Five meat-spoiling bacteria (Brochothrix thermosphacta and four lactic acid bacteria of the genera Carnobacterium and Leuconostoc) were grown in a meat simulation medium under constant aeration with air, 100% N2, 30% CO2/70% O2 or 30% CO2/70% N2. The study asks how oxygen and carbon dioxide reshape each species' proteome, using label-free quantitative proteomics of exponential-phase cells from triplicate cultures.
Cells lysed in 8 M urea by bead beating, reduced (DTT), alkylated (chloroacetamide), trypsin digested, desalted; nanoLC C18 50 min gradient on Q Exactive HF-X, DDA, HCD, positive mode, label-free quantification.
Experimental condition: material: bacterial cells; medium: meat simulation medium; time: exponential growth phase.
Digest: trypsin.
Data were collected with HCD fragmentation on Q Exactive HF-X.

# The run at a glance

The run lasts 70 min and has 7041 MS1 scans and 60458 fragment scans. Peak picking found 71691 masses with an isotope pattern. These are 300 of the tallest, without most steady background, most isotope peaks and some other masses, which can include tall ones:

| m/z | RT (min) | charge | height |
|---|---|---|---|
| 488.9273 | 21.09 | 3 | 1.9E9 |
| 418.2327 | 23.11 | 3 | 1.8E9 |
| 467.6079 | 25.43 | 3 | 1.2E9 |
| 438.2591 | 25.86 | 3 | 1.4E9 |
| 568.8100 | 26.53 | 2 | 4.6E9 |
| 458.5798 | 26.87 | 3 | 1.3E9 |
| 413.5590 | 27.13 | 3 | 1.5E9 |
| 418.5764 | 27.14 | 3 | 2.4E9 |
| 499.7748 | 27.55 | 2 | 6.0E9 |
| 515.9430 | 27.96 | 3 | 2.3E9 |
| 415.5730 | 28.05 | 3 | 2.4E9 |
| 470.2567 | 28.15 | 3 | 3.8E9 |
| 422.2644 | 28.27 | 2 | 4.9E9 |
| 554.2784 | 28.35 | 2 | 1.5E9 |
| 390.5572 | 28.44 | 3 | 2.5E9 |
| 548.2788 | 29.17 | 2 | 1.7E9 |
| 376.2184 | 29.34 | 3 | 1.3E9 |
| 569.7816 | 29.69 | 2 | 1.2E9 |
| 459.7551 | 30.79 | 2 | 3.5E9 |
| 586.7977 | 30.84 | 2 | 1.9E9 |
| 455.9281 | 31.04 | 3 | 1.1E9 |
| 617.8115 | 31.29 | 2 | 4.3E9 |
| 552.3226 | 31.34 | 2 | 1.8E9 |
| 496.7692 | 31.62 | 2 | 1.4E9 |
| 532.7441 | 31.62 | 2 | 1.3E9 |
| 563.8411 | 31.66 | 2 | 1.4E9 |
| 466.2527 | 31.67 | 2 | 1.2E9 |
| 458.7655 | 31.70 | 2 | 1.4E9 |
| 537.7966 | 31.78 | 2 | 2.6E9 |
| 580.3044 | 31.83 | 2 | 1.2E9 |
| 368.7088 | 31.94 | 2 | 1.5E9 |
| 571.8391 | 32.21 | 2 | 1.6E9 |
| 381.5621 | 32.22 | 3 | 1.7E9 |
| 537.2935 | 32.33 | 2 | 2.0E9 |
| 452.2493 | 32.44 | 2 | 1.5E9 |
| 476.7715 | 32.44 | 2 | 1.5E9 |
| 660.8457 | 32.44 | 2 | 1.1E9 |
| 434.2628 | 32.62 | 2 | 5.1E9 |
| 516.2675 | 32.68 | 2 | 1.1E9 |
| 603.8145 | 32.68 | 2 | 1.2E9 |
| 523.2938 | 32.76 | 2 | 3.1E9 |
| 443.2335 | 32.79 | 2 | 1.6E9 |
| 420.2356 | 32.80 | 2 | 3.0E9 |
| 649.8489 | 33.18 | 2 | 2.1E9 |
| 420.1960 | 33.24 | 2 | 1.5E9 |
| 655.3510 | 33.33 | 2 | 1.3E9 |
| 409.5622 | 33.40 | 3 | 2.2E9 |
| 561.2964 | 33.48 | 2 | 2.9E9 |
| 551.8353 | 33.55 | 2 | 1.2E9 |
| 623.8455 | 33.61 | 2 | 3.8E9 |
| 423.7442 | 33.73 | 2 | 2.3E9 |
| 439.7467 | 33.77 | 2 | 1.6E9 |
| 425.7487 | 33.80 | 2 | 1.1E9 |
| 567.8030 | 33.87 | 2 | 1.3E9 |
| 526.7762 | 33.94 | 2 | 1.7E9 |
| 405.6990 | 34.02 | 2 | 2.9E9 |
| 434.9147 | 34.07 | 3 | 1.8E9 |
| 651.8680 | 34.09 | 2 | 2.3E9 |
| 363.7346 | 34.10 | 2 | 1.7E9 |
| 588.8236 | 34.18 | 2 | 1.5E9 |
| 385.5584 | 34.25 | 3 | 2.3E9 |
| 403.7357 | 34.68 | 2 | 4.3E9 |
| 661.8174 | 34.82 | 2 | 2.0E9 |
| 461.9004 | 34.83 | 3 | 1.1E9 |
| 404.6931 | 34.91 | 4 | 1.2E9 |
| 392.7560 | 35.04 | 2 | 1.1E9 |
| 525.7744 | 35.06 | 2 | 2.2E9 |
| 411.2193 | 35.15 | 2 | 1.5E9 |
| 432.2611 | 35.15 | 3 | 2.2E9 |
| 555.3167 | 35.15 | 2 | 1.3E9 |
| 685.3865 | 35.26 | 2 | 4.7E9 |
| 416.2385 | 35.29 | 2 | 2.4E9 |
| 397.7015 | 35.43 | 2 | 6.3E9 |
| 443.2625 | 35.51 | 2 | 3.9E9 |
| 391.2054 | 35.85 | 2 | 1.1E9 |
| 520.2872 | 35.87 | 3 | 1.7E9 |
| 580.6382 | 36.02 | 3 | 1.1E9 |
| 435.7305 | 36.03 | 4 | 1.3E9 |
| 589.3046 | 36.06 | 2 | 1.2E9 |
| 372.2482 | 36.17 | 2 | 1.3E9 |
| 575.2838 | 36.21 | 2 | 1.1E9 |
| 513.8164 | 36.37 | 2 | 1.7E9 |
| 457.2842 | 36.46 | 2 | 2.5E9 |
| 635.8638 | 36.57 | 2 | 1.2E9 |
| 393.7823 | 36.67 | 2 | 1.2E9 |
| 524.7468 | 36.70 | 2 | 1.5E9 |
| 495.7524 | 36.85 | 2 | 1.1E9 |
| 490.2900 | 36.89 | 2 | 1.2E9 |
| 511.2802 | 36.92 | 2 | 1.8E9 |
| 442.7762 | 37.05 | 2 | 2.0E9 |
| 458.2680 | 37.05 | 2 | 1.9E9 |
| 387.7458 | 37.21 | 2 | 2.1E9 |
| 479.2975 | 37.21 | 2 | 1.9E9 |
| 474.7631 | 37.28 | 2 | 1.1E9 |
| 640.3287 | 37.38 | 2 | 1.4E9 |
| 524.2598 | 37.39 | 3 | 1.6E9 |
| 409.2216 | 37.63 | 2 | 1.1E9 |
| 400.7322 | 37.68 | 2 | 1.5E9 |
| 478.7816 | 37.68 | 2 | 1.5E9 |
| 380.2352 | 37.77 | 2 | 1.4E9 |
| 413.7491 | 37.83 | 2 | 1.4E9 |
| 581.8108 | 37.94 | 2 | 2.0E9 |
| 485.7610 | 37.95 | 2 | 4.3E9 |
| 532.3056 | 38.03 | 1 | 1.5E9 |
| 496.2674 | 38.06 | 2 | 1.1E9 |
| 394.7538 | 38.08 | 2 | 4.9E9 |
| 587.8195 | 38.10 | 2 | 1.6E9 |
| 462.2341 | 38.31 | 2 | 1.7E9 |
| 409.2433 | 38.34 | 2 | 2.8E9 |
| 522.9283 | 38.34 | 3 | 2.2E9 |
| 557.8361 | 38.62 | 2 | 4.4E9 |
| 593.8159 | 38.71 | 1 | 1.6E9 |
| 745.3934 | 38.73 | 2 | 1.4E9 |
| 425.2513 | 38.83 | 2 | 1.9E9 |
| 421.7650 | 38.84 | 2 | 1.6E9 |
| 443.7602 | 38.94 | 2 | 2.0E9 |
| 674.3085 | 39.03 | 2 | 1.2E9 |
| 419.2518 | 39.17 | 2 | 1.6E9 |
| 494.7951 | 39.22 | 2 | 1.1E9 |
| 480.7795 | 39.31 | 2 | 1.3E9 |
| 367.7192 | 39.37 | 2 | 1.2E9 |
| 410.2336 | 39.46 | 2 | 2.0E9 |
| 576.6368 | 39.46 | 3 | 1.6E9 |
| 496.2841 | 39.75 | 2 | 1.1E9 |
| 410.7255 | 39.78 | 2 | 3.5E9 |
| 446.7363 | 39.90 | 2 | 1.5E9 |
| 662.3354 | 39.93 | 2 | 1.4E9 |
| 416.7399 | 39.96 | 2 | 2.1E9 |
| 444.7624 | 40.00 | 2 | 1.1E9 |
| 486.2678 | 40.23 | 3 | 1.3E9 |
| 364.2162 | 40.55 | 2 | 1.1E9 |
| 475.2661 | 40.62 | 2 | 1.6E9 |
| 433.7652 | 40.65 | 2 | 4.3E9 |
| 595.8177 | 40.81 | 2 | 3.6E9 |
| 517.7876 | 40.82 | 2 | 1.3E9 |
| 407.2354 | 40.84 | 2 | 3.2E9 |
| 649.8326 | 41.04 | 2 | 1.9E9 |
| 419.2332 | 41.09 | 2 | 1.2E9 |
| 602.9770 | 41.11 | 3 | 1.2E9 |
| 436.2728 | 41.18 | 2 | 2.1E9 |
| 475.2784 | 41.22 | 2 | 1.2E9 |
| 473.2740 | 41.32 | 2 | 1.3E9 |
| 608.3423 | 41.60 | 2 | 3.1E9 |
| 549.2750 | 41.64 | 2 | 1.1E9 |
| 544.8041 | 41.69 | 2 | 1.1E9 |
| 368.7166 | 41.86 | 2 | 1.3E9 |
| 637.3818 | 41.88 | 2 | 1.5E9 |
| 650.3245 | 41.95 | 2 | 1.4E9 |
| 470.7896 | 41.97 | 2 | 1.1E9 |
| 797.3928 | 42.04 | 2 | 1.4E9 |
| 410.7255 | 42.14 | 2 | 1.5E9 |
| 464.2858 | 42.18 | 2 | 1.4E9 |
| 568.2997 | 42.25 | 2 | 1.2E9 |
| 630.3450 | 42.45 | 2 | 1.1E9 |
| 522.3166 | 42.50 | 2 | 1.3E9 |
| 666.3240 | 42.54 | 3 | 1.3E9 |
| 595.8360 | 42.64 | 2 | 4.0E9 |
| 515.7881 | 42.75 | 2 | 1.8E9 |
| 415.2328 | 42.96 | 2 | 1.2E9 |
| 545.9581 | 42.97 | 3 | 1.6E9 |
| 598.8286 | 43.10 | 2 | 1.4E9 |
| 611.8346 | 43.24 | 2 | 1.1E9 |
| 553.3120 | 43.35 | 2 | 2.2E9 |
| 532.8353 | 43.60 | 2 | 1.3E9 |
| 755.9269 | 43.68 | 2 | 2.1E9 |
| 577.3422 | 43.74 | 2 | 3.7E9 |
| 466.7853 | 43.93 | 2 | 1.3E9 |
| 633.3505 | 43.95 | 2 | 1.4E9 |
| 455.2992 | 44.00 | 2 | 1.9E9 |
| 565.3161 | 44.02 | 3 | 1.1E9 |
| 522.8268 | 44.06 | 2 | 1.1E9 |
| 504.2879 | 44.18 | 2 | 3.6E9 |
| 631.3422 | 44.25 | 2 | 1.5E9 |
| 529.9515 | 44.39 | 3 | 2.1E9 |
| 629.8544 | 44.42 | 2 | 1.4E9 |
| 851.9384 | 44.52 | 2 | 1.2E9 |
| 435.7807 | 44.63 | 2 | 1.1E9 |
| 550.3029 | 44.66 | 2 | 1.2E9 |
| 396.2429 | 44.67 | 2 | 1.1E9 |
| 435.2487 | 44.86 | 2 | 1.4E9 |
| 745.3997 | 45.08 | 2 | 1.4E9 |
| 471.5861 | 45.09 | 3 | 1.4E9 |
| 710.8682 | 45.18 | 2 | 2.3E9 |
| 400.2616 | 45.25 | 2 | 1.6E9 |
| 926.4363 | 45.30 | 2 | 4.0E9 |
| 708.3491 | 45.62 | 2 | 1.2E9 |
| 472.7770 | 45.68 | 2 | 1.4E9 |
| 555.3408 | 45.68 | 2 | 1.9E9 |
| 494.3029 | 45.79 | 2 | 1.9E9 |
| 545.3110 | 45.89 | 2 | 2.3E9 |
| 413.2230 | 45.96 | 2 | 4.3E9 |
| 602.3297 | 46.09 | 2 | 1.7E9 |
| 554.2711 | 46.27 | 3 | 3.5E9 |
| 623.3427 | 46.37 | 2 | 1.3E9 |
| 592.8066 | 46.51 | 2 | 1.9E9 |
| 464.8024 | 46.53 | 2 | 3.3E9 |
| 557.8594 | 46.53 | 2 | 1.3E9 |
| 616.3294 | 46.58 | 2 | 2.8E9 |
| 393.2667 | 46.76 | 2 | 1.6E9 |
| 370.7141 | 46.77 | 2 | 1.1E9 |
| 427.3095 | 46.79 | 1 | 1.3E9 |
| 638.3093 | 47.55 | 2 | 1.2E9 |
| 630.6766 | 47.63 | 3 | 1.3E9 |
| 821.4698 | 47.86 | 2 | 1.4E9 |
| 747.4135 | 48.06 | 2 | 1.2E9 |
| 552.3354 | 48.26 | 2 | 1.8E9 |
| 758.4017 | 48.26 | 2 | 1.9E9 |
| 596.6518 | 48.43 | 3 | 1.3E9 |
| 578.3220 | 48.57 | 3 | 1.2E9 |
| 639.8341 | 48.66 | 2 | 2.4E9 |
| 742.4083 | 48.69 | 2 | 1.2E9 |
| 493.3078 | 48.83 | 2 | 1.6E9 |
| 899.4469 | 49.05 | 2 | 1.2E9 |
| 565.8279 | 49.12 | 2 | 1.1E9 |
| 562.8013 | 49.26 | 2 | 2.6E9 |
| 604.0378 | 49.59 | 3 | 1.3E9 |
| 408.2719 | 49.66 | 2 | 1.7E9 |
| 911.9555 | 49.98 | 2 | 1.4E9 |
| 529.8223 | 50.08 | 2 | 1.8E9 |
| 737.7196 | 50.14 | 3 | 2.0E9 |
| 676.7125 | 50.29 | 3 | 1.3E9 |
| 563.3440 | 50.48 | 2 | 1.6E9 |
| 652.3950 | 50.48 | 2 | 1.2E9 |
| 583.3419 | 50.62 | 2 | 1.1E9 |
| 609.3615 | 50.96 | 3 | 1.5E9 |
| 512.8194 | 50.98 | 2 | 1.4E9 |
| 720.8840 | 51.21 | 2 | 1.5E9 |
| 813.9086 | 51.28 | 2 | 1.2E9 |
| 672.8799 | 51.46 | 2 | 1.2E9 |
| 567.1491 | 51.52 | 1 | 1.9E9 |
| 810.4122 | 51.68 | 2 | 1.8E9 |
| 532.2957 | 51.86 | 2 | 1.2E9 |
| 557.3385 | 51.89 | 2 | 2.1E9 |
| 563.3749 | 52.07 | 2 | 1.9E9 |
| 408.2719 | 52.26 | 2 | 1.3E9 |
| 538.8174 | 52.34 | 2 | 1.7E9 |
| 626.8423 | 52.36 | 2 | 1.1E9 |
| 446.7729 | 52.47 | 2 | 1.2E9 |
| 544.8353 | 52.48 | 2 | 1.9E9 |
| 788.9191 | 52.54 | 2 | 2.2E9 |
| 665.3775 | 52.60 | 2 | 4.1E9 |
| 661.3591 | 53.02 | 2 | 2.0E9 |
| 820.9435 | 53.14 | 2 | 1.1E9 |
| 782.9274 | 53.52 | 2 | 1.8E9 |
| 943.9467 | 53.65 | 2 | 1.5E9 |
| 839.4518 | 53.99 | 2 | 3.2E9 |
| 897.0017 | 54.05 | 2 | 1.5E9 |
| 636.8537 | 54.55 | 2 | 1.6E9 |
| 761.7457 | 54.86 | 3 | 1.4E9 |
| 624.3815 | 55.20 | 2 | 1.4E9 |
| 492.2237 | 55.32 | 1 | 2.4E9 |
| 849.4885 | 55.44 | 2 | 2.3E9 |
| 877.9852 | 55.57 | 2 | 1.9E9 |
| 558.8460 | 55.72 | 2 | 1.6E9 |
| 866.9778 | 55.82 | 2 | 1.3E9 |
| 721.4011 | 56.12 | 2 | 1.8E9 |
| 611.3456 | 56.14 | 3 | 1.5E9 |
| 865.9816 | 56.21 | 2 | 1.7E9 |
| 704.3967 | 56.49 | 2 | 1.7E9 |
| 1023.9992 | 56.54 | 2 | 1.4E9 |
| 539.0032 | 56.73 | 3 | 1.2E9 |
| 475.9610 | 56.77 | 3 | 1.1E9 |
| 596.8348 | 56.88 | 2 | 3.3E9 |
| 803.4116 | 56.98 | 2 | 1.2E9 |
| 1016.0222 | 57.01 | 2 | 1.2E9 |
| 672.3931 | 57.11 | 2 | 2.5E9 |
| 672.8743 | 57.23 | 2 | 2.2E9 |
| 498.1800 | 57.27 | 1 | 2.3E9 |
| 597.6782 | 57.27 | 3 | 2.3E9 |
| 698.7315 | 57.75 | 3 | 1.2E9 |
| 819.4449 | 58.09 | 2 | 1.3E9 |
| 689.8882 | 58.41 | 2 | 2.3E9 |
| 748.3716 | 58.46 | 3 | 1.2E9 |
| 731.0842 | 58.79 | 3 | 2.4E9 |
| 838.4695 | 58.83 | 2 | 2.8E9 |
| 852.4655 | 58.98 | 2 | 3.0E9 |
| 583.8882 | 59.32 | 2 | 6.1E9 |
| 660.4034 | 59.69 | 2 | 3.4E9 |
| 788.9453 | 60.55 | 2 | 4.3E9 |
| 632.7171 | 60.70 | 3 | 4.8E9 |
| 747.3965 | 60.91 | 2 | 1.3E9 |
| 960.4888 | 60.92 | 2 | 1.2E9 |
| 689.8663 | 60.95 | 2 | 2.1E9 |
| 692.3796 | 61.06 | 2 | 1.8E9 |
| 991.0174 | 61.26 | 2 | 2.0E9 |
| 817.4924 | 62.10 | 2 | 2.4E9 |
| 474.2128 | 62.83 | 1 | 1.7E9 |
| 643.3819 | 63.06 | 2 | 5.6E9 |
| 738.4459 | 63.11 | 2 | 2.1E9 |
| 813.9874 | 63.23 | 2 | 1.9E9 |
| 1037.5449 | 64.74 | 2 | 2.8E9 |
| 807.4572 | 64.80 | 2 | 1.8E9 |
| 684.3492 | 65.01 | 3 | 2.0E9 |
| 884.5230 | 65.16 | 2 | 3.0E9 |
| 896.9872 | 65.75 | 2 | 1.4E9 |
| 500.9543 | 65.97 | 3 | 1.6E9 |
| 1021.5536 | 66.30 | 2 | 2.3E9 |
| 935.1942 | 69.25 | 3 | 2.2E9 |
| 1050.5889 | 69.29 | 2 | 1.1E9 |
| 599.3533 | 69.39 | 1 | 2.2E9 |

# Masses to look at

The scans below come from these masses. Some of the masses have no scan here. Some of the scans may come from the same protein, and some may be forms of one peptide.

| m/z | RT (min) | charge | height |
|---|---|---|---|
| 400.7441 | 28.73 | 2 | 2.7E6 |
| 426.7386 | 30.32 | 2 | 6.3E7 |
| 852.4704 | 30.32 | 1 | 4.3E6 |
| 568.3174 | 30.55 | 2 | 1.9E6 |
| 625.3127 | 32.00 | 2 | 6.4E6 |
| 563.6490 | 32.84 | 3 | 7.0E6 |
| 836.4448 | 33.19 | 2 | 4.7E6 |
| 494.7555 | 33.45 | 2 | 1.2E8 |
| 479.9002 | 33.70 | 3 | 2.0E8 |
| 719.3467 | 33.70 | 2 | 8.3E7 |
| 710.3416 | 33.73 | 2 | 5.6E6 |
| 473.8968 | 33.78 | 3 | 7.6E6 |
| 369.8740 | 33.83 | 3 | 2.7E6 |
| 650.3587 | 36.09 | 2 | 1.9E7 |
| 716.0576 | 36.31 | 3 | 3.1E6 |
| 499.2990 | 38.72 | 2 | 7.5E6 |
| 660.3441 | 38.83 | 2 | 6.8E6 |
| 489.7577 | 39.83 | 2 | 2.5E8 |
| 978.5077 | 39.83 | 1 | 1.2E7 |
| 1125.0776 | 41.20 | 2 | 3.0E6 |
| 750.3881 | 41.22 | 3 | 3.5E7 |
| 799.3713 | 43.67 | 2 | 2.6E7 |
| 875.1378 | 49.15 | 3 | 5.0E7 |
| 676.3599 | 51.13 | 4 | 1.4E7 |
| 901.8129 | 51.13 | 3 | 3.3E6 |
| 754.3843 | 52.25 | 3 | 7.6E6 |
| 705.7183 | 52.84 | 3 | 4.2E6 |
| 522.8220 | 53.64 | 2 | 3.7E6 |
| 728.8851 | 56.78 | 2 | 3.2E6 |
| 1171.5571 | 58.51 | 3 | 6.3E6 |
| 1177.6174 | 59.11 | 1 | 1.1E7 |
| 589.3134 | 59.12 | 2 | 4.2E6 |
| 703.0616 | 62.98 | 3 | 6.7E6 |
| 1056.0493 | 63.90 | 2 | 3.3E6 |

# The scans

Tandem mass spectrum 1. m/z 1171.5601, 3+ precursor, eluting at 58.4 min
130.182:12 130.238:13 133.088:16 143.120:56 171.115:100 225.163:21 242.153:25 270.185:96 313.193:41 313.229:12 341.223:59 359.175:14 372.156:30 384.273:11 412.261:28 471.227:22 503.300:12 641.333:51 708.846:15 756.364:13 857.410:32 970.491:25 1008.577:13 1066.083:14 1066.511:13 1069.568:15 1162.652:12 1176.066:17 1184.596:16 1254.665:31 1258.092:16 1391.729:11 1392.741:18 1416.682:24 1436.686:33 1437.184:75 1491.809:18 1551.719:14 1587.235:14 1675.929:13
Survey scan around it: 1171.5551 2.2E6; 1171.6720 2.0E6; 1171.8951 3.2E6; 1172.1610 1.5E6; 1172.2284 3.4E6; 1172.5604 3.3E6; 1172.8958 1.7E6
Fragment ions: y6 = 756.36; y7 = 857.41; y8 = 970.49; y9 = 1069.57; y10 = 1184.60; y12 = 1416.68; y12++ = 708.85; b2 = 171.12; b3 = 270.19; b4 = 341.22; b5 = 412.26; b7 = 641.33; a2 = 143.12; a4 = 313.23; internal VAA = 242.15; internal PFN = 359.18; internal AAND = 372.16
Best candidate: AVVAANDPFNYGYLDNSEGVTMDVITDHDIEK (confidence 0.90)

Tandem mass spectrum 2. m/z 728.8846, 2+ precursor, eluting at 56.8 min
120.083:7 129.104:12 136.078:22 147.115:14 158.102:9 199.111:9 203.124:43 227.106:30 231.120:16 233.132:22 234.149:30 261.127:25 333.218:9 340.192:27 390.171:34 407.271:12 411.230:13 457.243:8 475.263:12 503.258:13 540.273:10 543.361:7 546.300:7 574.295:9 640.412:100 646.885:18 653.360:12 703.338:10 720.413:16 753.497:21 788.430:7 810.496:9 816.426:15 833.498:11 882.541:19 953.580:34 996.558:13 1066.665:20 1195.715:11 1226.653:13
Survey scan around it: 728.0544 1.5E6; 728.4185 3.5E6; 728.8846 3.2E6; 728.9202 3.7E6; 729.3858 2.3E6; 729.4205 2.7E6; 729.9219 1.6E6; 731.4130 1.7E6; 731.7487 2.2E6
Fragment ions: y1 = 147.12; y8 = 996.56; y10 = 1226.65; b2 = 231.12; a2 = 203.12; imm. Y = 136.08
Best candidate: MVTEYLLM(+15.99)EAIK (confidence 0.90)

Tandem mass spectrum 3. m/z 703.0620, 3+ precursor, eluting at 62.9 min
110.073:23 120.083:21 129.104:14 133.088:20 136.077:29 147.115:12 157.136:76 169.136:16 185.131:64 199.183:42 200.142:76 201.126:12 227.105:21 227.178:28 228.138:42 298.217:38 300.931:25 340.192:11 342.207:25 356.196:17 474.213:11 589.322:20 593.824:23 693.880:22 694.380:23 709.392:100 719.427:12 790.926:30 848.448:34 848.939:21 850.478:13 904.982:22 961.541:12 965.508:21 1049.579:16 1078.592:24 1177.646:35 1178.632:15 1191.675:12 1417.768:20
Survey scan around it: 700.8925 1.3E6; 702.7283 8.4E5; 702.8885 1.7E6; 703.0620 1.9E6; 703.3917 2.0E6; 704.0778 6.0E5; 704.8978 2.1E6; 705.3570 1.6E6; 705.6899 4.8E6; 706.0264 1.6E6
Fragment ions: y1 = 147.12; y7 = 850.48; y8 = 965.51; y9 = 1078.59; y10 = 1191.68; y12 = 1417.77; y12++ = 709.39; y13++ = 790.93; y15++ = 904.98; b2 = 185.13; b3 = 298.22; y1-H2O = 129.10; a2 = 157.14; internal LI-CO = 199.18; internal AK = 200.14; internal PE = 227.11; internal LI = 227.18; internal PEI = 340.19; internal ILD = 342.21; imm. F = 120.08; imm. Y = 136.08
Best candidate: ALILDYPEILDFAKVEEK selected as M+1 (confidence 0.99)

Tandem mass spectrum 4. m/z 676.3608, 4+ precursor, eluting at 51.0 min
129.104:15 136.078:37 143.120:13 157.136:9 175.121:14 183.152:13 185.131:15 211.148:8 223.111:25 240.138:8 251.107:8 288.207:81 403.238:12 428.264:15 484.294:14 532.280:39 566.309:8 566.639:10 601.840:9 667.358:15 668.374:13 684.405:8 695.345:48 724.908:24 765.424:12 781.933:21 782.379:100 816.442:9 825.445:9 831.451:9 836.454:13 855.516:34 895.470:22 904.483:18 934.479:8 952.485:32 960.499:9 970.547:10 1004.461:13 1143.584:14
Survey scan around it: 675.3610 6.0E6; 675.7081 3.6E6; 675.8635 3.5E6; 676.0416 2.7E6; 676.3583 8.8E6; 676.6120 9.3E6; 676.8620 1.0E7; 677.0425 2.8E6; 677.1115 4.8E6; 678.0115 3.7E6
Fragment ions: y1 = 175.12; y2 = 288.21; y3 = 403.24; y4 = 532.28; y5 = 695.35; y6 = 782.38; y8 = 952.49; b2 = 185.13; b6 = 684.41; b11++ = 601.84; b13++ = 724.91; b14++ = 781.93; b15++ = 825.45; b17++ = 904.48; y8-H2O = 934.48; b15-H2O++ = 816.44; b17-H2O++ = 895.47; a2 = 157.14; internal SY-CO = 223.11; internal SY = 251.11; imm. Y = 136.08
Best candidate: LAEKLELGPHNFVNSTGLSYEDIR (confidence 0.99)
Probable co-eluting peptide: RVDIPSYQVDPGQVISVR (3+), giving b4 = 484.29; b7 = 831.45; y8 = 855.52; y9 = 970.55

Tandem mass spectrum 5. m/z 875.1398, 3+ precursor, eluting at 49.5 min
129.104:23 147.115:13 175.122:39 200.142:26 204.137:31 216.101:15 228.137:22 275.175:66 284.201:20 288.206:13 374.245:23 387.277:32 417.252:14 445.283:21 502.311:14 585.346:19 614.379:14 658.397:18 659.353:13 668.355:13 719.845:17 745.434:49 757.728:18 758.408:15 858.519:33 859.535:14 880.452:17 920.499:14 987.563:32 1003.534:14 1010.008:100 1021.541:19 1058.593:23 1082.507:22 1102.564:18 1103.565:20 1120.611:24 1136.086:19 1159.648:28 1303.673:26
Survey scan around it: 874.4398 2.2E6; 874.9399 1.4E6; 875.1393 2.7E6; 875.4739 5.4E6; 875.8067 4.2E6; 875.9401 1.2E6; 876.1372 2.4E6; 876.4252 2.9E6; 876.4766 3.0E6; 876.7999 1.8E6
Fragment ions: y1 = 147.12; y2 = 204.14; y3 = 275.18; y4 = 374.25; y5 = 445.28; y7 = 658.40; y8 = 745.43; y9 = 858.52; y10 = 987.56; y11 = 1058.59; y12 = 1159.65; b2 = 200.14; b6 = 585.35; b9 = 920.50; b10 = 1021.54; b11 = 1120.61; b13++ = 668.36; y1-H2O = 129.10; b10-H2O = 1003.53; b13-H2O++ = 659.35; internal SQ = 216.10; internal VAG = 228.14
Best candidate: KASQGIYTATVNTETAELSNVAVAGK (confidence 0.99)

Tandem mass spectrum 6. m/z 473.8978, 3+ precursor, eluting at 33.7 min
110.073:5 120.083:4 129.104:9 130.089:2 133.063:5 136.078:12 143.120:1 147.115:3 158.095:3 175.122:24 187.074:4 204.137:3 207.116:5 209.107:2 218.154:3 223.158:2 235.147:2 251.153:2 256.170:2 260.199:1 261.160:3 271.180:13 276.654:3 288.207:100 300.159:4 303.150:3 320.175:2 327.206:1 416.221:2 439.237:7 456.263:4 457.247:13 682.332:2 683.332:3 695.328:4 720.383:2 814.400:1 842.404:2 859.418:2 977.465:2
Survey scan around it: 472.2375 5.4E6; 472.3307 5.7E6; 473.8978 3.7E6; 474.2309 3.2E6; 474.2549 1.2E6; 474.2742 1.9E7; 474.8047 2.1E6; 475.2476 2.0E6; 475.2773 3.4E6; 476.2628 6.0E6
Fragment ions: y1 = 147.12; y2 = 204.14; y4 = 416.22; y8 = 814.40; y9 = 977.47; y1-H2O = 129.10; y1-NH3 = 130.09; a2 = 207.12; imm. H = 110.07; imm. Y = 136.08
Best candidate: AYAHYSD(-18.01)LTPDGK (confidence 0.15); AYAHYSDLT(-18.01)PDGK (confidence 0.15); AYAHYS(-18.01)DLTPDGK (confidence 0.10)
These differ only in where the modification sits.

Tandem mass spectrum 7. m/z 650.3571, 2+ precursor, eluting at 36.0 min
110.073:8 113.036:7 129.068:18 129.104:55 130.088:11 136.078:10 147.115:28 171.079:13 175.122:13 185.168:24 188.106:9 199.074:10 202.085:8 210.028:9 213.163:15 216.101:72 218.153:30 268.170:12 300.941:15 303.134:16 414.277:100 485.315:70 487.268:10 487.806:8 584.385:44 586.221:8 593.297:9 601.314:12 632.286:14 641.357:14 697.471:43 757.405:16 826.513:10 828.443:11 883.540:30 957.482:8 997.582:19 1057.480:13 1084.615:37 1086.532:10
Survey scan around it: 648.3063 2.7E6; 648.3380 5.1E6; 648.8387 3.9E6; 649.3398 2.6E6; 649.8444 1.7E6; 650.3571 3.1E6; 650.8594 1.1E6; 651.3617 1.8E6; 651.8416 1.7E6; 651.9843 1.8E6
Fragment ions: y1 = 147.12; y2 = 218.15; y4 = 414.28; y5 = 485.32; y6 = 584.39; y7 = 697.47; y8 = 826.51; y9 = 883.54; y10 = 997.58; y11 = 1084.62; b2 = 216.10; b3 = 303.13; y1-H2O = 129.10; y1-NH3 = 130.09; b2-NH3 = 199.07; b6-NH3 = 586.22; a2 = 188.11; p-H2O++ = 641.36; internal IV-CO = 185.17; internal NS = 202.09; internal IV = 213.16; internal VAP = 268.17
Best candidate: TNSNGEIVAPVAK (confidence 0.50); TNSNGELVAPVAK (confidence 0.50)
These differ only by I and L, which have the same mass.

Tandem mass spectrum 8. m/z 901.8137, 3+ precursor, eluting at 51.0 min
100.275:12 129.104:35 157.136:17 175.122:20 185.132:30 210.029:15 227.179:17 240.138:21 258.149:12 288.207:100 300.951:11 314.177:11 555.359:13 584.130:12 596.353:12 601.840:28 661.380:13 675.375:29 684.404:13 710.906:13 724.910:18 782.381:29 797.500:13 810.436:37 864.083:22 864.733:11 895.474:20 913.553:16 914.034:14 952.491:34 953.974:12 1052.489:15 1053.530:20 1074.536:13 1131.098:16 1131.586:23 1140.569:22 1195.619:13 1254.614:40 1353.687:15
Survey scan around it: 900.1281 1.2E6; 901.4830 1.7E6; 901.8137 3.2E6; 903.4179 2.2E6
Fragment ions: y1 = 175.12; y2 = 288.21; y6 = 782.38; y8 = 952.49; y9 = 1053.53; y10 = 1140.57; y11 = 1254.61; y12 = 1353.69; y19++ = 1074.54; b2 = 185.13; b3 = 314.18; b5 = 555.36; b6 = 684.40; b11++ = 601.84; b12++ = 675.38; b13++ = 724.91; a2 = 157.14; p-H2O+++ = 895.47; internal EK-H2O = 240.14; internal EK = 258.15
Best candidate: LAEKLELGPHNFVNSTGLSYEDIR selected as M+1 (confidence 0.99)

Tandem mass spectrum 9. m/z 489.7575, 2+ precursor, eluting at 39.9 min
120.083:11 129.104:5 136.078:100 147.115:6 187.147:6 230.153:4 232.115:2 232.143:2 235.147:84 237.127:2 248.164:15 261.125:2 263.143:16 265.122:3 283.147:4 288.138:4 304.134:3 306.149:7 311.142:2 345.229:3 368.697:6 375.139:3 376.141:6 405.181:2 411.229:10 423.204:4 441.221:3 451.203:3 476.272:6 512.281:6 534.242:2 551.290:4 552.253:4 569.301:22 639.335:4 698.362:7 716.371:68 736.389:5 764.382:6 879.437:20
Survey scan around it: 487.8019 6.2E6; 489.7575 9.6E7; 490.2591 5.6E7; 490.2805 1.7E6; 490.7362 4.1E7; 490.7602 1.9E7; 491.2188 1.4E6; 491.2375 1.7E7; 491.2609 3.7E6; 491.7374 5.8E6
Fragment ions: y1 = 147.12; y2 = 248.16; y3 = 411.23; y4 = 512.28; y5 = 569.30; y6 = 716.37; y7 = 879.44; b2 = 263.14; y1-H2O = 129.10; y2-H2O = 230.15; y5-H2O = 551.29; y6-H2O = 698.36; a2 = 235.15; internal TY-CO = 237.13; internal TY = 265.12; internal YF-CO = 283.15; internal FGT-H2O = 288.14; internal FGT = 306.15; internal YF = 311.14; imm. F = 120.08; imm. Y = 136.08
Best candidate: VYFGTYTK (confidence 0.99)
Probable co-eluting peptide: EDPYMLGR (2+), giving y2 = 232.14; y3 = 345.23; y4 = 476.27; y5 = 639.34; y6 = 736.39

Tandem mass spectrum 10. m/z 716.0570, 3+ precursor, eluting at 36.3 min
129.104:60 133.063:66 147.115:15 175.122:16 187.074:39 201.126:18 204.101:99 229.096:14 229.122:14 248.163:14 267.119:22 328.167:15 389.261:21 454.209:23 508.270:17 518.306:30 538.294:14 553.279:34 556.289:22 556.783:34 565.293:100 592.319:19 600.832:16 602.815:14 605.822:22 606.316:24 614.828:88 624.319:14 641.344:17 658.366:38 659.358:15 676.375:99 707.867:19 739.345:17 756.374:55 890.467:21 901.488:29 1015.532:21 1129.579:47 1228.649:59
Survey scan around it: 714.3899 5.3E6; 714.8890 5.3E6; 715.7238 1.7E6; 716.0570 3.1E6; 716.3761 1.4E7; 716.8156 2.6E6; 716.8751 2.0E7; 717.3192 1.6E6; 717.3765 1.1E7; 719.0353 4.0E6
Fragment ions: y1 = 147.12; y2-NH3 = 201.13; y13-H2O++ = 641.34; b3-H2O = 328.17
Best candidate: MTLKEDKTNSNGEIVAPVAK selected as M+1 (confidence 0.15); MTLKEDKTNSNGELVAPVAK selected as M+1 (confidence 0.15)
These differ only by I and L, which have the same mass.

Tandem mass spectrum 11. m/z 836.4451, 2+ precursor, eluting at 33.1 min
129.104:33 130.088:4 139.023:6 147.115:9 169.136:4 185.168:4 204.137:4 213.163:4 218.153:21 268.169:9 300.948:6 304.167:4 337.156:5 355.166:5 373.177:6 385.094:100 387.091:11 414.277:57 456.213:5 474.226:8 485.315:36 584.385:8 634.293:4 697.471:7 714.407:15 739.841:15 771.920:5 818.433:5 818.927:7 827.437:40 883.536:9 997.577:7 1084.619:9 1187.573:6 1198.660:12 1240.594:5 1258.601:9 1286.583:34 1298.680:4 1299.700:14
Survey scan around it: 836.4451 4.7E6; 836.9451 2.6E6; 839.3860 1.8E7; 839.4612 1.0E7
Fragment ions: y1 = 147.12; y2 = 218.15; y4 = 414.28; y5 = 485.32; y6 = 584.39; y7 = 697.47; y9 = 883.54; y10 = 997.58; y11 = 1084.62; y12 = 1198.66; y13 = 1299.70; y14++ = 714.41; y15++ = 771.92; b3 = 373.18; b4 = 474.23; b11 = 1187.57; b12 = 1258.60; y1-H2O = 129.10; y1-NH3 = 130.09; b3-H2O = 355.17; b4-H2O = 456.21; b12-H2O = 1240.59; p-H2O++ = 827.44; internal IV-CO = 185.17; internal IV = 213.16; internal VAP = 268.17
Best candidate: EDKTNSNGEIVAPVAK (confidence 0.50); EDKTNSNGELVAPVAK (confidence 0.50)
These differ only by I and L, which have the same mass.

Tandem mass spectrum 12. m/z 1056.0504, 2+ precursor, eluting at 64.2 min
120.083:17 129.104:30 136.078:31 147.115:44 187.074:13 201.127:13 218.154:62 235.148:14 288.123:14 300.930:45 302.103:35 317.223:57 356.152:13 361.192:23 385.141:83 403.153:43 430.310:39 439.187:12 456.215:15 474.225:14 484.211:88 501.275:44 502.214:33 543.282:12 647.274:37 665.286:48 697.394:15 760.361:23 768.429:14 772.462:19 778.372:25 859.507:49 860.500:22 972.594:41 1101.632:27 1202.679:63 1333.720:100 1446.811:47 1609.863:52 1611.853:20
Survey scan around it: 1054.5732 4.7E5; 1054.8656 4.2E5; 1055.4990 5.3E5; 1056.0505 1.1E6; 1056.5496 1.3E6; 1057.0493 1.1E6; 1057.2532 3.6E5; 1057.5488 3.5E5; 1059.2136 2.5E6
Fragment ions: y1 = 147.12; y2 = 218.15; y3 = 317.22; y4 = 430.31; y7 = 772.46; y8 = 859.51; y9 = 972.59; y10 = 1101.63; y11 = 1202.68; y12 = 1333.72; y13 = 1446.81; y14 = 1609.86; b3 = 302.10; b4 = 403.15; b6 = 665.29; b7 = 778.37; y1-H2O = 129.10; y2-NH3 = 201.13; b4-H2O = 385.14; b5-H2O = 484.21; b6-H2O = 647.27; b7-H2O = 760.36; internal GE = 187.07; internal GET = 288.12; imm. Y = 136.08
Best candidate: DGETVYIMTELSNEVIVAK (confidence 0.99)

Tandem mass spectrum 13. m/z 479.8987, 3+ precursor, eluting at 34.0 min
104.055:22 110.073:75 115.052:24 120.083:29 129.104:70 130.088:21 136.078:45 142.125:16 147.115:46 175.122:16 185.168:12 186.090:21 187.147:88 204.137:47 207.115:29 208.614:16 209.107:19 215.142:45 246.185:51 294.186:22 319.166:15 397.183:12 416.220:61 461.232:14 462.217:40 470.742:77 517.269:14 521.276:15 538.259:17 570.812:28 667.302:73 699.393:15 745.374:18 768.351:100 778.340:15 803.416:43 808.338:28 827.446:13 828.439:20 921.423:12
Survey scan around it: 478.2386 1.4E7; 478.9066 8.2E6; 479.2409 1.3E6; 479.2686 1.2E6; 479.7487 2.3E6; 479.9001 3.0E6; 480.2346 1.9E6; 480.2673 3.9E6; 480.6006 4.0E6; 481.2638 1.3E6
Fragment ions: y1 = 147.12; y2 = 204.14; y3 = 319.17; y4 = 416.22; y4++ = 208.61; y5 = 517.27; b7 = 808.34; b8 = 921.42; y1-H2O = 129.10; y1-NH3 = 130.09; a2 = 207.12; imm. H = 110.07; imm. Y = 136.08
Best candidate: AYAHYSDLTPDGK (confidence 0.99)

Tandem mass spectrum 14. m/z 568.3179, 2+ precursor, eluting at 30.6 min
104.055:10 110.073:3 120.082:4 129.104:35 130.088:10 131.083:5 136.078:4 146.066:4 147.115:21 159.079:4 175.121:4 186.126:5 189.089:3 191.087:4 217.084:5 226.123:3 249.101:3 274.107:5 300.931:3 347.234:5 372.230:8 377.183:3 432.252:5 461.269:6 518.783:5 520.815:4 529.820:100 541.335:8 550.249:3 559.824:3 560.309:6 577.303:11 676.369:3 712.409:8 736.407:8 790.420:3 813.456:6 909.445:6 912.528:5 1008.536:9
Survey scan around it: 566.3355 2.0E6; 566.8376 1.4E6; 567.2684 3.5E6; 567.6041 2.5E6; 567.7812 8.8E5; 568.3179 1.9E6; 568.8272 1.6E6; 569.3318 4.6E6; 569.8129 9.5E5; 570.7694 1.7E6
Fragment ions: y1 = 147.12; y7 = 736.41; y9++ = 461.27; y10++ = 518.78; y1-NH3 = 130.09; imm. F = 120.08
Best candidate: VDGKGGIQSFK (confidence 0.80)

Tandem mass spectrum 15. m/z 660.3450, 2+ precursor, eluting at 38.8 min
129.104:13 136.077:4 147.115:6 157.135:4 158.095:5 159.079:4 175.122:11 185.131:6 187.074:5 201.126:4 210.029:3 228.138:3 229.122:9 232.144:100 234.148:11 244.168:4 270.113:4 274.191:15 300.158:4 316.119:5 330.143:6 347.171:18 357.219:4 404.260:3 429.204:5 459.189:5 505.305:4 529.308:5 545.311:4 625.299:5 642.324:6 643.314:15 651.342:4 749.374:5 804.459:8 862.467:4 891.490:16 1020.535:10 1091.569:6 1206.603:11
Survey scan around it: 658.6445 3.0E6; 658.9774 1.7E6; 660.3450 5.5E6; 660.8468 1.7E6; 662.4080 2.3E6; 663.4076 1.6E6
Fragment ions: y1 = 147.12; y2 = 234.15; y4 = 404.26; y5 = 505.31; y8 = 804.46; y9 = 891.49; y10 = 1020.54; y11 = 1091.57; y12 = 1206.60; b2 = 229.12; b3 = 300.16; b4 = 429.20; y1-H2O = 129.10; a2 = 201.13; p-H2O++ = 651.34; internal N(+0.98)AE = 316.12
Best candidate: IN(+0.98)AESGELTAVSK (confidence 0.99)

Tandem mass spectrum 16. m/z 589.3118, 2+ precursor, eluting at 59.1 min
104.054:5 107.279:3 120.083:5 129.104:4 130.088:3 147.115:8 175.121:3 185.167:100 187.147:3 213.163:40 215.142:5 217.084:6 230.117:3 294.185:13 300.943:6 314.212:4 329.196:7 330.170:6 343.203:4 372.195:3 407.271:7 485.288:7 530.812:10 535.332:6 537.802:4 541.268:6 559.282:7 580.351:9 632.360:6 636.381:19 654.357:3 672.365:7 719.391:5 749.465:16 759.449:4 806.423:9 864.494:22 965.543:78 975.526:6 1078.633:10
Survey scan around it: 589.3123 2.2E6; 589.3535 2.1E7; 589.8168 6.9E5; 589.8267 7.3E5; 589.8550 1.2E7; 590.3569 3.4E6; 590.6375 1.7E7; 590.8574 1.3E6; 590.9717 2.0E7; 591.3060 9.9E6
Fragment ions: y1 = 175.12; y3 = 329.20; y5 = 485.29; y6 = 632.36; y7 = 719.39; y8 = 806.42; b3 = 372.20; imm. F = 120.08
Best candidate: (-17.03)-QFISSFGVGPR (confidence 0.90)
Probable co-eluting peptide: VLTDLTQIFK (2+), giving y1 = 147.12; b2 = 213.16; y2 = 294.19; b3 = 314.21; y3 = 407.27; y4 = 535.33; y5 = 636.38; y6 = 749.47; y7 = 864.49; y8 = 965.54; y9 = 1078.63

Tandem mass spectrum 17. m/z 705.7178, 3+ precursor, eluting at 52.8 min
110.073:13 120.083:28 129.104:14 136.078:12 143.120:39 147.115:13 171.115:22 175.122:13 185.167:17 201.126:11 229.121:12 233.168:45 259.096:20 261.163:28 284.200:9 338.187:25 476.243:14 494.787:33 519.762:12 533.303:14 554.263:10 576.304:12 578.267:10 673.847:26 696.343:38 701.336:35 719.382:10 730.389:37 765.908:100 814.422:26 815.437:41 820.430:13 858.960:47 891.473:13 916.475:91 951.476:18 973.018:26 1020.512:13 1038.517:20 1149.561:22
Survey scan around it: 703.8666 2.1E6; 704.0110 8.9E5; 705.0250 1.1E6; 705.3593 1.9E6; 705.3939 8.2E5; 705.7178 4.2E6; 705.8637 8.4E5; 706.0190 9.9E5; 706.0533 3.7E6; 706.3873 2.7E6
Fragment ions: y1 = 175.12; y9++ = 494.79; y12++ = 673.85; y13++ = 730.39; y14++ = 765.91; y15++ = 815.44; y16++ = 858.96; y17++ = 916.48; y18++ = 973.02; b2 = 171.12; b3 = 284.20; a2 = 143.12; internal SI = 201.13; internal ID = 229.12
Best candidate: GLIDSVALNEDGSIDRVVSR (confidence 0.90)

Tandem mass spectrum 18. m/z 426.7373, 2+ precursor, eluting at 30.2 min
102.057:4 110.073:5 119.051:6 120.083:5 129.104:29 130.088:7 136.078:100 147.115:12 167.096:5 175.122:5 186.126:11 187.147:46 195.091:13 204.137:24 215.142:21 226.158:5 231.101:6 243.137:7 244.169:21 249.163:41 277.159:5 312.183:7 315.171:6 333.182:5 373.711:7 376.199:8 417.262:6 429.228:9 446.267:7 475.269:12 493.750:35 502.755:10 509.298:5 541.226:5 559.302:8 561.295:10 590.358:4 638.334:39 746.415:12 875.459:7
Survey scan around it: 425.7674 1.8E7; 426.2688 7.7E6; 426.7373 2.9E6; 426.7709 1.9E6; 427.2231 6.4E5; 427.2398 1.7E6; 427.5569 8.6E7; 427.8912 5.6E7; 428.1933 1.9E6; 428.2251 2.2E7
Fragment ions: y1 = 175.12; y3 = 376.20; y4 = 475.27; y5 = 638.33; b2 = 215.14; a2 = 187.15; imm. Y = 136.08
Best candidate: TLYVSNR (confidence 0.99)
Probable co-eluting peptide: YIEEGKDLEGK (3+), giving y1 = 147.12; y2 = 204.14; b2 = 277.16; y3 = 333.18; y4 = 446.27; y5 = 561.30; y7 = 746.42; y8 = 875.46

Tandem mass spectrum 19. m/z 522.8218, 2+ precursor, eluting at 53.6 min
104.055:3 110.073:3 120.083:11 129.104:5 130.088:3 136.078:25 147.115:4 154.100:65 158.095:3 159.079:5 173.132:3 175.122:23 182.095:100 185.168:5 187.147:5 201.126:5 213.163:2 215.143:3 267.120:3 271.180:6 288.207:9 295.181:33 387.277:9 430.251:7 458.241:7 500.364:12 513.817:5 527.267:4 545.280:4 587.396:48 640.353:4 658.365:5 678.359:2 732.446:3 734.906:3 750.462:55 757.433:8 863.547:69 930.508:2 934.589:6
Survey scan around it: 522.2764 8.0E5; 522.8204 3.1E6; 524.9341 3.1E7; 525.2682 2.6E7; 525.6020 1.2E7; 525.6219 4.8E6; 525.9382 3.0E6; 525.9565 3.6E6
Fragment ions: no assignments
Best candidate: unidentified

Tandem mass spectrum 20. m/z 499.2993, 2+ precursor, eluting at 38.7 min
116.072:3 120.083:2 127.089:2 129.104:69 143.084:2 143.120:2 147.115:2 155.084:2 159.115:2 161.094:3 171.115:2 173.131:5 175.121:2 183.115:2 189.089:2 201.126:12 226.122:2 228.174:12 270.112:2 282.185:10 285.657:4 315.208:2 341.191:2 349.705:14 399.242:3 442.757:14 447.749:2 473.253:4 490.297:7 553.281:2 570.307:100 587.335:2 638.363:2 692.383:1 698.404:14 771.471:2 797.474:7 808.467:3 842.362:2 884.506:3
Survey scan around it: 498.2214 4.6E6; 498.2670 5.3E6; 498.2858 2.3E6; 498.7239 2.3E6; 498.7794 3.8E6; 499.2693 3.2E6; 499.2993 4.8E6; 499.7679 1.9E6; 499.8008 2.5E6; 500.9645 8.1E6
Fragment ions: y1 = 175.12; y5 = 473.25; y6 = 570.31; y6++ = 285.66; y7 = 698.40; y7++ = 349.71; y8 = 797.47; y8++ = 399.24; y9 = 884.51; y9++ = 442.76; b2 = 201.13; y6-NH3 = 553.28; y7-NH3++ = 341.19; b2-H2O = 183.12; b3-H2O = 282.19; a2 = 173.13; p-H2O++ = 490.30; internal PG-CO = 127.09; internal PG = 155.08; internal VK = 228.17; internal SVK = 315.21
Best candidate: LSVKPGSGPR (confidence 0.99)

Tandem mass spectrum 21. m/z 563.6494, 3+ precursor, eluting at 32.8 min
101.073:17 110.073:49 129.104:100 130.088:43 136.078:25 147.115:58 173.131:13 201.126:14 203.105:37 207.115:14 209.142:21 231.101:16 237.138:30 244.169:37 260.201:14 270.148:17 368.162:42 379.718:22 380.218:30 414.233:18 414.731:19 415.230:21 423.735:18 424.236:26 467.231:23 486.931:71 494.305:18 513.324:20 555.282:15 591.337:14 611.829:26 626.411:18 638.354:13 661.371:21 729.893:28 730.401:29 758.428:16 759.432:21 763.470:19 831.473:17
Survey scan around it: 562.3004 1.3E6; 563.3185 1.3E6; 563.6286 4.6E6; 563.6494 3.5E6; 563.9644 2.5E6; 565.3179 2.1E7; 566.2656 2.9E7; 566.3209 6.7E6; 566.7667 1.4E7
Fragment ions: y1 = 147.12; y2 = 244.17; y7 = 831.47; y11++ = 638.35; b4 = 414.23; y1-H2O = 129.10; y1-NH3 = 130.09; imm. Q = 101.07
Best candidate: GDKLTETLTTQKEPK (confidence 0.90)

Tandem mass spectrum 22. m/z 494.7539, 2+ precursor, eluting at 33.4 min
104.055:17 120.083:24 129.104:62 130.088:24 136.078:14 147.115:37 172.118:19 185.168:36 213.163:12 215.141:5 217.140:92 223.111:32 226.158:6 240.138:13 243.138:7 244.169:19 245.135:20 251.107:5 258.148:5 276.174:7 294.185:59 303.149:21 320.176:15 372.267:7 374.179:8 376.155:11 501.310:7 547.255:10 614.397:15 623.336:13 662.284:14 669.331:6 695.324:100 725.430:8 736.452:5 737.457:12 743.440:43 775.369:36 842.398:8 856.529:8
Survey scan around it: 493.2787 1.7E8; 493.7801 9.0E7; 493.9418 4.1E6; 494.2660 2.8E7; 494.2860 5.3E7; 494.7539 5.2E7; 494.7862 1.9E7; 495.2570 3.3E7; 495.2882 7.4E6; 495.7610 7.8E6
Fragment ions: y1 = 147.12; y2 = 294.19; y5 = 669.33; b2 = 320.18; b5 = 695.32; b6 = 842.40; y1-H2O = 129.10; y1-NH3 = 130.09; y2-H2O = 276.17; b2-NH3 = 303.15; internal PYD = 376.16; imm. F = 120.08; imm. Y = 136.08
Best candidate: YRPYDFK (confidence 0.95)

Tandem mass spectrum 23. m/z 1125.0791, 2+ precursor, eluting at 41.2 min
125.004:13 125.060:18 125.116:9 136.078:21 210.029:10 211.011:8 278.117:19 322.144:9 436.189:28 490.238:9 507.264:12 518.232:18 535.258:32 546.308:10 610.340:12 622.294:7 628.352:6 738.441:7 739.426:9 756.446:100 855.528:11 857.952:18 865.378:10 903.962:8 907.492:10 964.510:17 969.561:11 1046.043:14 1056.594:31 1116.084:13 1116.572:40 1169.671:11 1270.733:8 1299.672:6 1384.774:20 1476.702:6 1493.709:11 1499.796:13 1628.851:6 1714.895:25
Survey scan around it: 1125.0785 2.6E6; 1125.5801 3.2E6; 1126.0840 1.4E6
Fragment ions: y4 = 546.31; y6 = 756.45; y8 = 969.56; y9 = 1056.59; y10 = 1169.67; y11 = 1270.73; y12 = 1384.77; y13 = 1499.80; y15 = 1714.90; y15++ = 857.95; y16++ = 907.49; y17++ = 964.51; y18++ = 1046.04; b3 = 322.14; b4 = 436.19; b5 = 535.26; b6 = 622.29; b8 = 865.38; b14 = 1493.71; y6-H2O = 738.44; y6-NH3 = 739.43; b5-NH3 = 518.23; a5 = 507.26; p-NH3++ = 1116.57; internal YN = 278.12; internal PLRQD = 610.34; imm. Y = 136.08
Best candidate: SAYNVSQDNTLSNVPLRQDK (confidence 0.99)

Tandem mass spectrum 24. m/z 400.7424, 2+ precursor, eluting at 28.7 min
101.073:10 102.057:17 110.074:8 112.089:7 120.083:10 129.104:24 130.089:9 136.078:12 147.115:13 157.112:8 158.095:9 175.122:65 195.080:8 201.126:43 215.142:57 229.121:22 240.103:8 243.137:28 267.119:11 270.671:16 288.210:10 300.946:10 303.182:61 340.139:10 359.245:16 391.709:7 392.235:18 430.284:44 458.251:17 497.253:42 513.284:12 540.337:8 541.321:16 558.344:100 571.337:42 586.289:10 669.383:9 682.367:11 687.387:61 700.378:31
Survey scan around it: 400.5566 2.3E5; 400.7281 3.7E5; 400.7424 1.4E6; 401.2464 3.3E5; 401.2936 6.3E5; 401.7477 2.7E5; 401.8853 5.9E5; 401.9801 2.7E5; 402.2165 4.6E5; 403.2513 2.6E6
Fragment ions: y1 = 175.12; y2 = 288.21; y3 = 359.25; y4 = 430.28; y5 = 558.34; y6 = 687.39; b2 = 243.14; y1-H2O = 157.11; y1-NH3 = 158.10; y5-NH3 = 541.32; y6-H2O = 669.38; a2 = 215.14; imm. Q = 101.07; imm. E = 102.06; imm. R-NH3 = 112.09
Best candidate: IEQAALR (confidence 0.99)

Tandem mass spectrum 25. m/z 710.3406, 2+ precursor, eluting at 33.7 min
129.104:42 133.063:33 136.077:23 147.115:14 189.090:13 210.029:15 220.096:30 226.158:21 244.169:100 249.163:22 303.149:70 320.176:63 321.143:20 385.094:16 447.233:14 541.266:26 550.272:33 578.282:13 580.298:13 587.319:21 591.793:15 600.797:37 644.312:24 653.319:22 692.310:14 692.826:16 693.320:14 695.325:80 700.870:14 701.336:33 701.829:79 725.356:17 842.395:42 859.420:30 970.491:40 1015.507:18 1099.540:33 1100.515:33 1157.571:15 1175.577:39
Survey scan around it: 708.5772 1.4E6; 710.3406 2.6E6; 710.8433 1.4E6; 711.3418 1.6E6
Compared with scan 22, the neutral mass is about 431.17 Da heavier. Recurring here: that scan's b2, b5 and b6. Shifted by that mass: scan 22's y1 to 578.28 (y5 here), y2 to 725.36 (y6 here), y5 to 1100.52 (y9 here).
Fragment ions: y1 = 133.06; y2 = 220.10; y3 = 321.14; y5 = 578.28; y6 = 725.36; y9 = 1100.52; b2 = 320.18; b4 = 580.30; b5 = 695.33; b6 = 842.40; b7 = 970.49; b8 = 1099.54; b8++ = 550.27; b9++ = 600.80; b10++ = 644.31; b2-NH3 = 303.15; b8-H2O++ = 541.27; b9-H2O++ = 591.79; p-H2O++ = 701.34; p-NH3++ = 701.83; internal TS = 189.09; imm. Y = 136.08
Best candidate: YRPYDFKETSN (confidence 0.99)

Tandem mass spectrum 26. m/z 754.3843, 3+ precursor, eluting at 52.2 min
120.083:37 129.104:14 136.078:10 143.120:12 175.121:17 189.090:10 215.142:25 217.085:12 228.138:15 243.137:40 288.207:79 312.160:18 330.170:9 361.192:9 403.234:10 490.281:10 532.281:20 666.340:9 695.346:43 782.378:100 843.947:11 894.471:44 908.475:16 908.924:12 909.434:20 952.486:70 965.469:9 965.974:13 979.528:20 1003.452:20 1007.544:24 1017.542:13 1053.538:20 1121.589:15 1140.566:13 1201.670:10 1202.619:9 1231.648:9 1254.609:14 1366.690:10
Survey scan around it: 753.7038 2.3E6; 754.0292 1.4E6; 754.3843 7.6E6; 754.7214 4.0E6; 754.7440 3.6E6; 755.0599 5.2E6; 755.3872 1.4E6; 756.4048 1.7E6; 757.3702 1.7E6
Against scan 4, the neutral mass is about 441.28 Da lighter. The peaks in common include that scan's y1, y2, y3, y4, y5, y6 and y8.
Fragment ions: y1 = 175.12; y2 = 288.21; y3 = 403.23; y4 = 532.28; y5 = 695.35; y6 = 782.38; y8 = 952.49; y9 = 1053.54; y10 = 1140.57; y11 = 1254.61; b2 = 243.14; b8 = 908.48; b9 = 1007.54; b10 = 1121.59; b13 = 1366.69; a2 = 215.14; internal ST = 189.09; internal NFV = 361.19; imm. F = 120.08; imm. Y = 136.08
Best candidate: LELGPHNFVNSTGLSYEDIR (confidence 0.90)

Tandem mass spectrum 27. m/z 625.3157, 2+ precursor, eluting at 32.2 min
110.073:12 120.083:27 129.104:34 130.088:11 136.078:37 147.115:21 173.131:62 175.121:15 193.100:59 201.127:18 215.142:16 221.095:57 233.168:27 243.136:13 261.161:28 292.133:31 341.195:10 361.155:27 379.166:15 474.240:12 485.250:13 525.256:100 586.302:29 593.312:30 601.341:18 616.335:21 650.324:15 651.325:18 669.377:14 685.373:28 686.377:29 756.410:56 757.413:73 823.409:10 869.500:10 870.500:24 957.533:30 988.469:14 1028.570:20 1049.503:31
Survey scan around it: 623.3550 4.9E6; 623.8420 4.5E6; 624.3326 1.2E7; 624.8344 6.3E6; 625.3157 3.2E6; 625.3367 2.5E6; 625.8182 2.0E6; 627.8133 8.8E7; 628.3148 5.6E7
Fragment ions: y1 = 147.12; y2 = 261.16; y7 = 823.41; y9 = 1049.50; y9++ = 525.26; b2 = 201.13; y1-H2O = 129.10; y1-NH3 = 130.09; a2 = 173.13; imm. F = 120.08
Best candidate: SLPEDFKGDNK (confidence 0.70)

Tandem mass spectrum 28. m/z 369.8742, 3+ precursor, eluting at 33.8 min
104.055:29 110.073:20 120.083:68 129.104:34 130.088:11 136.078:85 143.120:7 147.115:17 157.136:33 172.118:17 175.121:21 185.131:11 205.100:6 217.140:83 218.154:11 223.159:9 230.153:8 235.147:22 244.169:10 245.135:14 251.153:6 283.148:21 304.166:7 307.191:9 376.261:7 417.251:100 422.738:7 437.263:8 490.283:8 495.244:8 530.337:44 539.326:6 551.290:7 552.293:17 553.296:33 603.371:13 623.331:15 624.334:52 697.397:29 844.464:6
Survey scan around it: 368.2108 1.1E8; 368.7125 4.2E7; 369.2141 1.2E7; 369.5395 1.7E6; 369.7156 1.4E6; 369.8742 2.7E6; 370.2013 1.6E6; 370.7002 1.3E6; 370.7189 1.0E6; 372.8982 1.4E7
Fragment ions: y1 = 147.12; y3 = 376.26; y4 = 539.33; y6 = 697.40; y7 = 844.46; y7++ = 422.74; y1-H2O = 129.10; y1-NH3 = 130.09; a2 = 235.15; imm. F = 120.08; imm. Y = 136.08
Best candidate: VYFGTYTKK selected as M+1 (confidence 0.90)

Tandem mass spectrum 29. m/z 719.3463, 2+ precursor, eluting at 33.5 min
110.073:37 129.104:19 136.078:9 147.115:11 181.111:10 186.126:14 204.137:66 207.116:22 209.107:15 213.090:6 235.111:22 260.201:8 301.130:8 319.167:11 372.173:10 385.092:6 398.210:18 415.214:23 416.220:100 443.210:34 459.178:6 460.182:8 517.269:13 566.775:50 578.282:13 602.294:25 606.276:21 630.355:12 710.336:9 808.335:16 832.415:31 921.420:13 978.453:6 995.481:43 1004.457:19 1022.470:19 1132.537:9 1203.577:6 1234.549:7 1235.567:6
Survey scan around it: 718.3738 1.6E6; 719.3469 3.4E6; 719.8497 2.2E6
Same neutral mass as scan 13, at another charge and at about the same time. The peaks in common include scan 13's b7, b8, y1, y2, y3, y4 and y5.
Fragment ions: y1 = 147.12; y2 = 204.14; y3 = 319.17; y4 = 416.22; y5 = 517.27; y6 = 630.36; y8 = 832.42; y9 = 995.48; y10 = 1132.54; y10++ = 566.78; y11 = 1203.58; y11++ = 602.29; b2 = 235.11; b4 = 443.21; b5 = 606.28; b7 = 808.34; b8 = 921.42; b9 = 1022.47; b11 = 1234.55; y1-H2O = 129.10; y2-H2O = 186.13; y4-H2O = 398.21; y9-NH3 = 978.45; b9-H2O = 1004.46; a2 = 207.12; a4 = 415.21; a5 = 578.28; p-H2O++ = 710.34; internal AH-CO = 181.11; internal AH = 209.11; internal PD = 213.09; internal YAH = 372.17; imm. H = 110.07; imm. Y = 136.08
Best candidate: AYAHYSDLTPDGK (confidence 0.99)

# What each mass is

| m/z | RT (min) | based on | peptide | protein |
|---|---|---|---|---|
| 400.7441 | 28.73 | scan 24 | IEQAALR | DNA-binding protein (A0A1D2K0J5) |
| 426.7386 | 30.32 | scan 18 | TLYVSNR | 6-phosphogluconolactonase (A0A1D2L2R4) |
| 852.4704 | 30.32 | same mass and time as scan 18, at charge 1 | TLYVSNR | 6-phosphogluconolactonase (A0A1D2L2R4) |
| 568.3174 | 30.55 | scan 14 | VDGKGGIQSFK (uncertain) | 6-phosphogluconolactonase (A0A1D2L2R4), if the peptide is right |
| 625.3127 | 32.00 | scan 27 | SLPEDFKGDNK (uncertain) | 6-phosphogluconolactonase (A0A1D2L2R4), if the peptide is right |
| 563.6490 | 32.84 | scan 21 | GDKLTETLTTQKEPK | serine-type D-Ala-D-Ala carboxypeptidase (A0A1D2M098) |
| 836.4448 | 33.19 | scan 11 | EDKTNSNGEIVAPVAK (I or L uncertain) | serine-type D-Ala-D-Ala carboxypeptidase (A0A1D2M098) |
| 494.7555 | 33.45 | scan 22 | YRPYDFK | DNA-binding protein (A0A1D2K0J5) |
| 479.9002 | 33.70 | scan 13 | AYAHYSDLTPDGK | 6-phosphogluconolactonase (A0A1D2L2R4) |
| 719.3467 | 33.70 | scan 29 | AYAHYSDLTPDGK | 6-phosphogluconolactonase (A0A1D2L2R4) |
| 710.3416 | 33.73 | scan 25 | YRPYDFKETSN | DNA-binding protein (A0A1D2K0J5) |
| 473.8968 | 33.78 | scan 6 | AYAHYSD(-18.01)LTPDGK (only a guess) | 6-phosphogluconolactonase (A0A1D2L2R4), if the peptide is right |
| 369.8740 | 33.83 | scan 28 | VYFGTYTKK selected as M+1 | 6-phosphogluconolactonase (A0A1D2L2R4) |
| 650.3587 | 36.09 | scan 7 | TNSNGEIVAPVAK (I or L uncertain) | serine-type D-Ala-D-Ala carboxypeptidase (A0A1D2M098) |
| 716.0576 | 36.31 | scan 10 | MTLKEDKTNSNGEIVAPVAK selected as M+1 (only a guess) | serine-type D-Ala-D-Ala carboxypeptidase (A0A1D2M098), if the peptide is right |
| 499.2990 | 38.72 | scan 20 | LSVKPGSGPR | 6-phosphogluconolactonase (A0A1D2L2R4) |
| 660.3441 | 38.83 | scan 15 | IN(+0.98)AESGELTAVSK | 6-phosphogluconolactonase (A0A1D2L2R4) |
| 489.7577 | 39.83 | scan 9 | VYFGTYTK | 6-phosphogluconolactonase (A0A1D2L2R4) |
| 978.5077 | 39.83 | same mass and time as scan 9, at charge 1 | VYFGTYTK | 6-phosphogluconolactonase (A0A1D2L2R4) |
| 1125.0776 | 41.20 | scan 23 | SAYNVSQDNTLSNVPLRQDK | serine-type D-Ala-D-Ala carboxypeptidase (A0A1D2M098) |
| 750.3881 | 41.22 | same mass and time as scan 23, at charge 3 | SAYNVSQDNTLSNVPLRQDK | serine-type D-Ala-D-Ala carboxypeptidase (A0A1D2M098) |
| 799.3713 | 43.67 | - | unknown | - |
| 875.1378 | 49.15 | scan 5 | KASQGIYTATVNTETAELSNVAVAGK | 6-phosphogluconolactonase (A0A1D2L2R4) |
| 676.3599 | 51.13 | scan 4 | LAEKLELGPHNFVNSTGLSYEDIR | serine-type D-Ala-D-Ala carboxypeptidase (A0A1D2M098) |
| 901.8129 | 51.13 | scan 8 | LAEKLELGPHNFVNSTGLSYEDIR selected as M+1 | serine-type D-Ala-D-Ala carboxypeptidase (A0A1D2M098) |
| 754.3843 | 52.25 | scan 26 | LELGPHNFVNSTGLSYEDIR | serine-type D-Ala-D-Ala carboxypeptidase (A0A1D2M098) |
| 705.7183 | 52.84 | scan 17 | GLIDSVALNEDGSIDRVVSR | 6-phosphogluconolactonase (A0A1D2L2R4) |
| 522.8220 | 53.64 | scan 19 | unknown | - |
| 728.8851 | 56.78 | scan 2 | MVTEYLLM(+15.99)EAIK | serine-type D-Ala-D-Ala carboxypeptidase (A0A1D2M098) |
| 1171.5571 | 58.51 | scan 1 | AVVAANDPFNYGYLDNSEGVTMDVITDHDIEK | serine-type D-Ala-D-Ala carboxypeptidase (A0A1D2M098) |
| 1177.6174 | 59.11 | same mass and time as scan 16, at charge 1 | (-17.03)-QFISSFGVGPR | 6-phosphogluconolactonase (A0A1D2L2R4) |
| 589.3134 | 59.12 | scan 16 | (-17.03)-QFISSFGVGPR | 6-phosphogluconolactonase (A0A1D2L2R4) |
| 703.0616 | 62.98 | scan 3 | ALILDYPEILDFAKVEEK selected as M+1 | serine-type D-Ala-D-Ala carboxypeptidase (A0A1D2M098) |
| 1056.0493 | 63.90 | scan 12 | DGETVYIMTELSNEVIVAK | 6-phosphogluconolactonase (A0A1D2L2R4) |

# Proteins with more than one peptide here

- Scans 1, 2, 3, 4, 7, 8, 11, 21, 23 and 26: 9 peptides of serine-type D-Ala-D-Ala carboxypeptidase (CNY62_05985, A0A1D2M098). These scans cover residues 69-80, 95-114, 156-179, 203-220, 331-345, 364-379 and 386-417 of its 448 residues. Scan 10 may belong here too.
- Scans 5, 9, 12, 13, 15, 16, 17, 18, 20, 28 and 29: 10 peptides of 6-phosphogluconolactonase (CNY62_03830, A0A1D2L2R4). These scans cover residues 6-39, 111-130, 146-158, 186-195, 202-220, 258-264, 284-294 and 320-332 of its 349 residues. Scans 6, 14 and 27 may belong here too.
- Scans 22, 24 and 25: 3 peptides of DNA-binding protein (BTBSAS_70005, A0A1D2K0J5). These scans cover residues 66-72 and 75-85 of its 85 residues.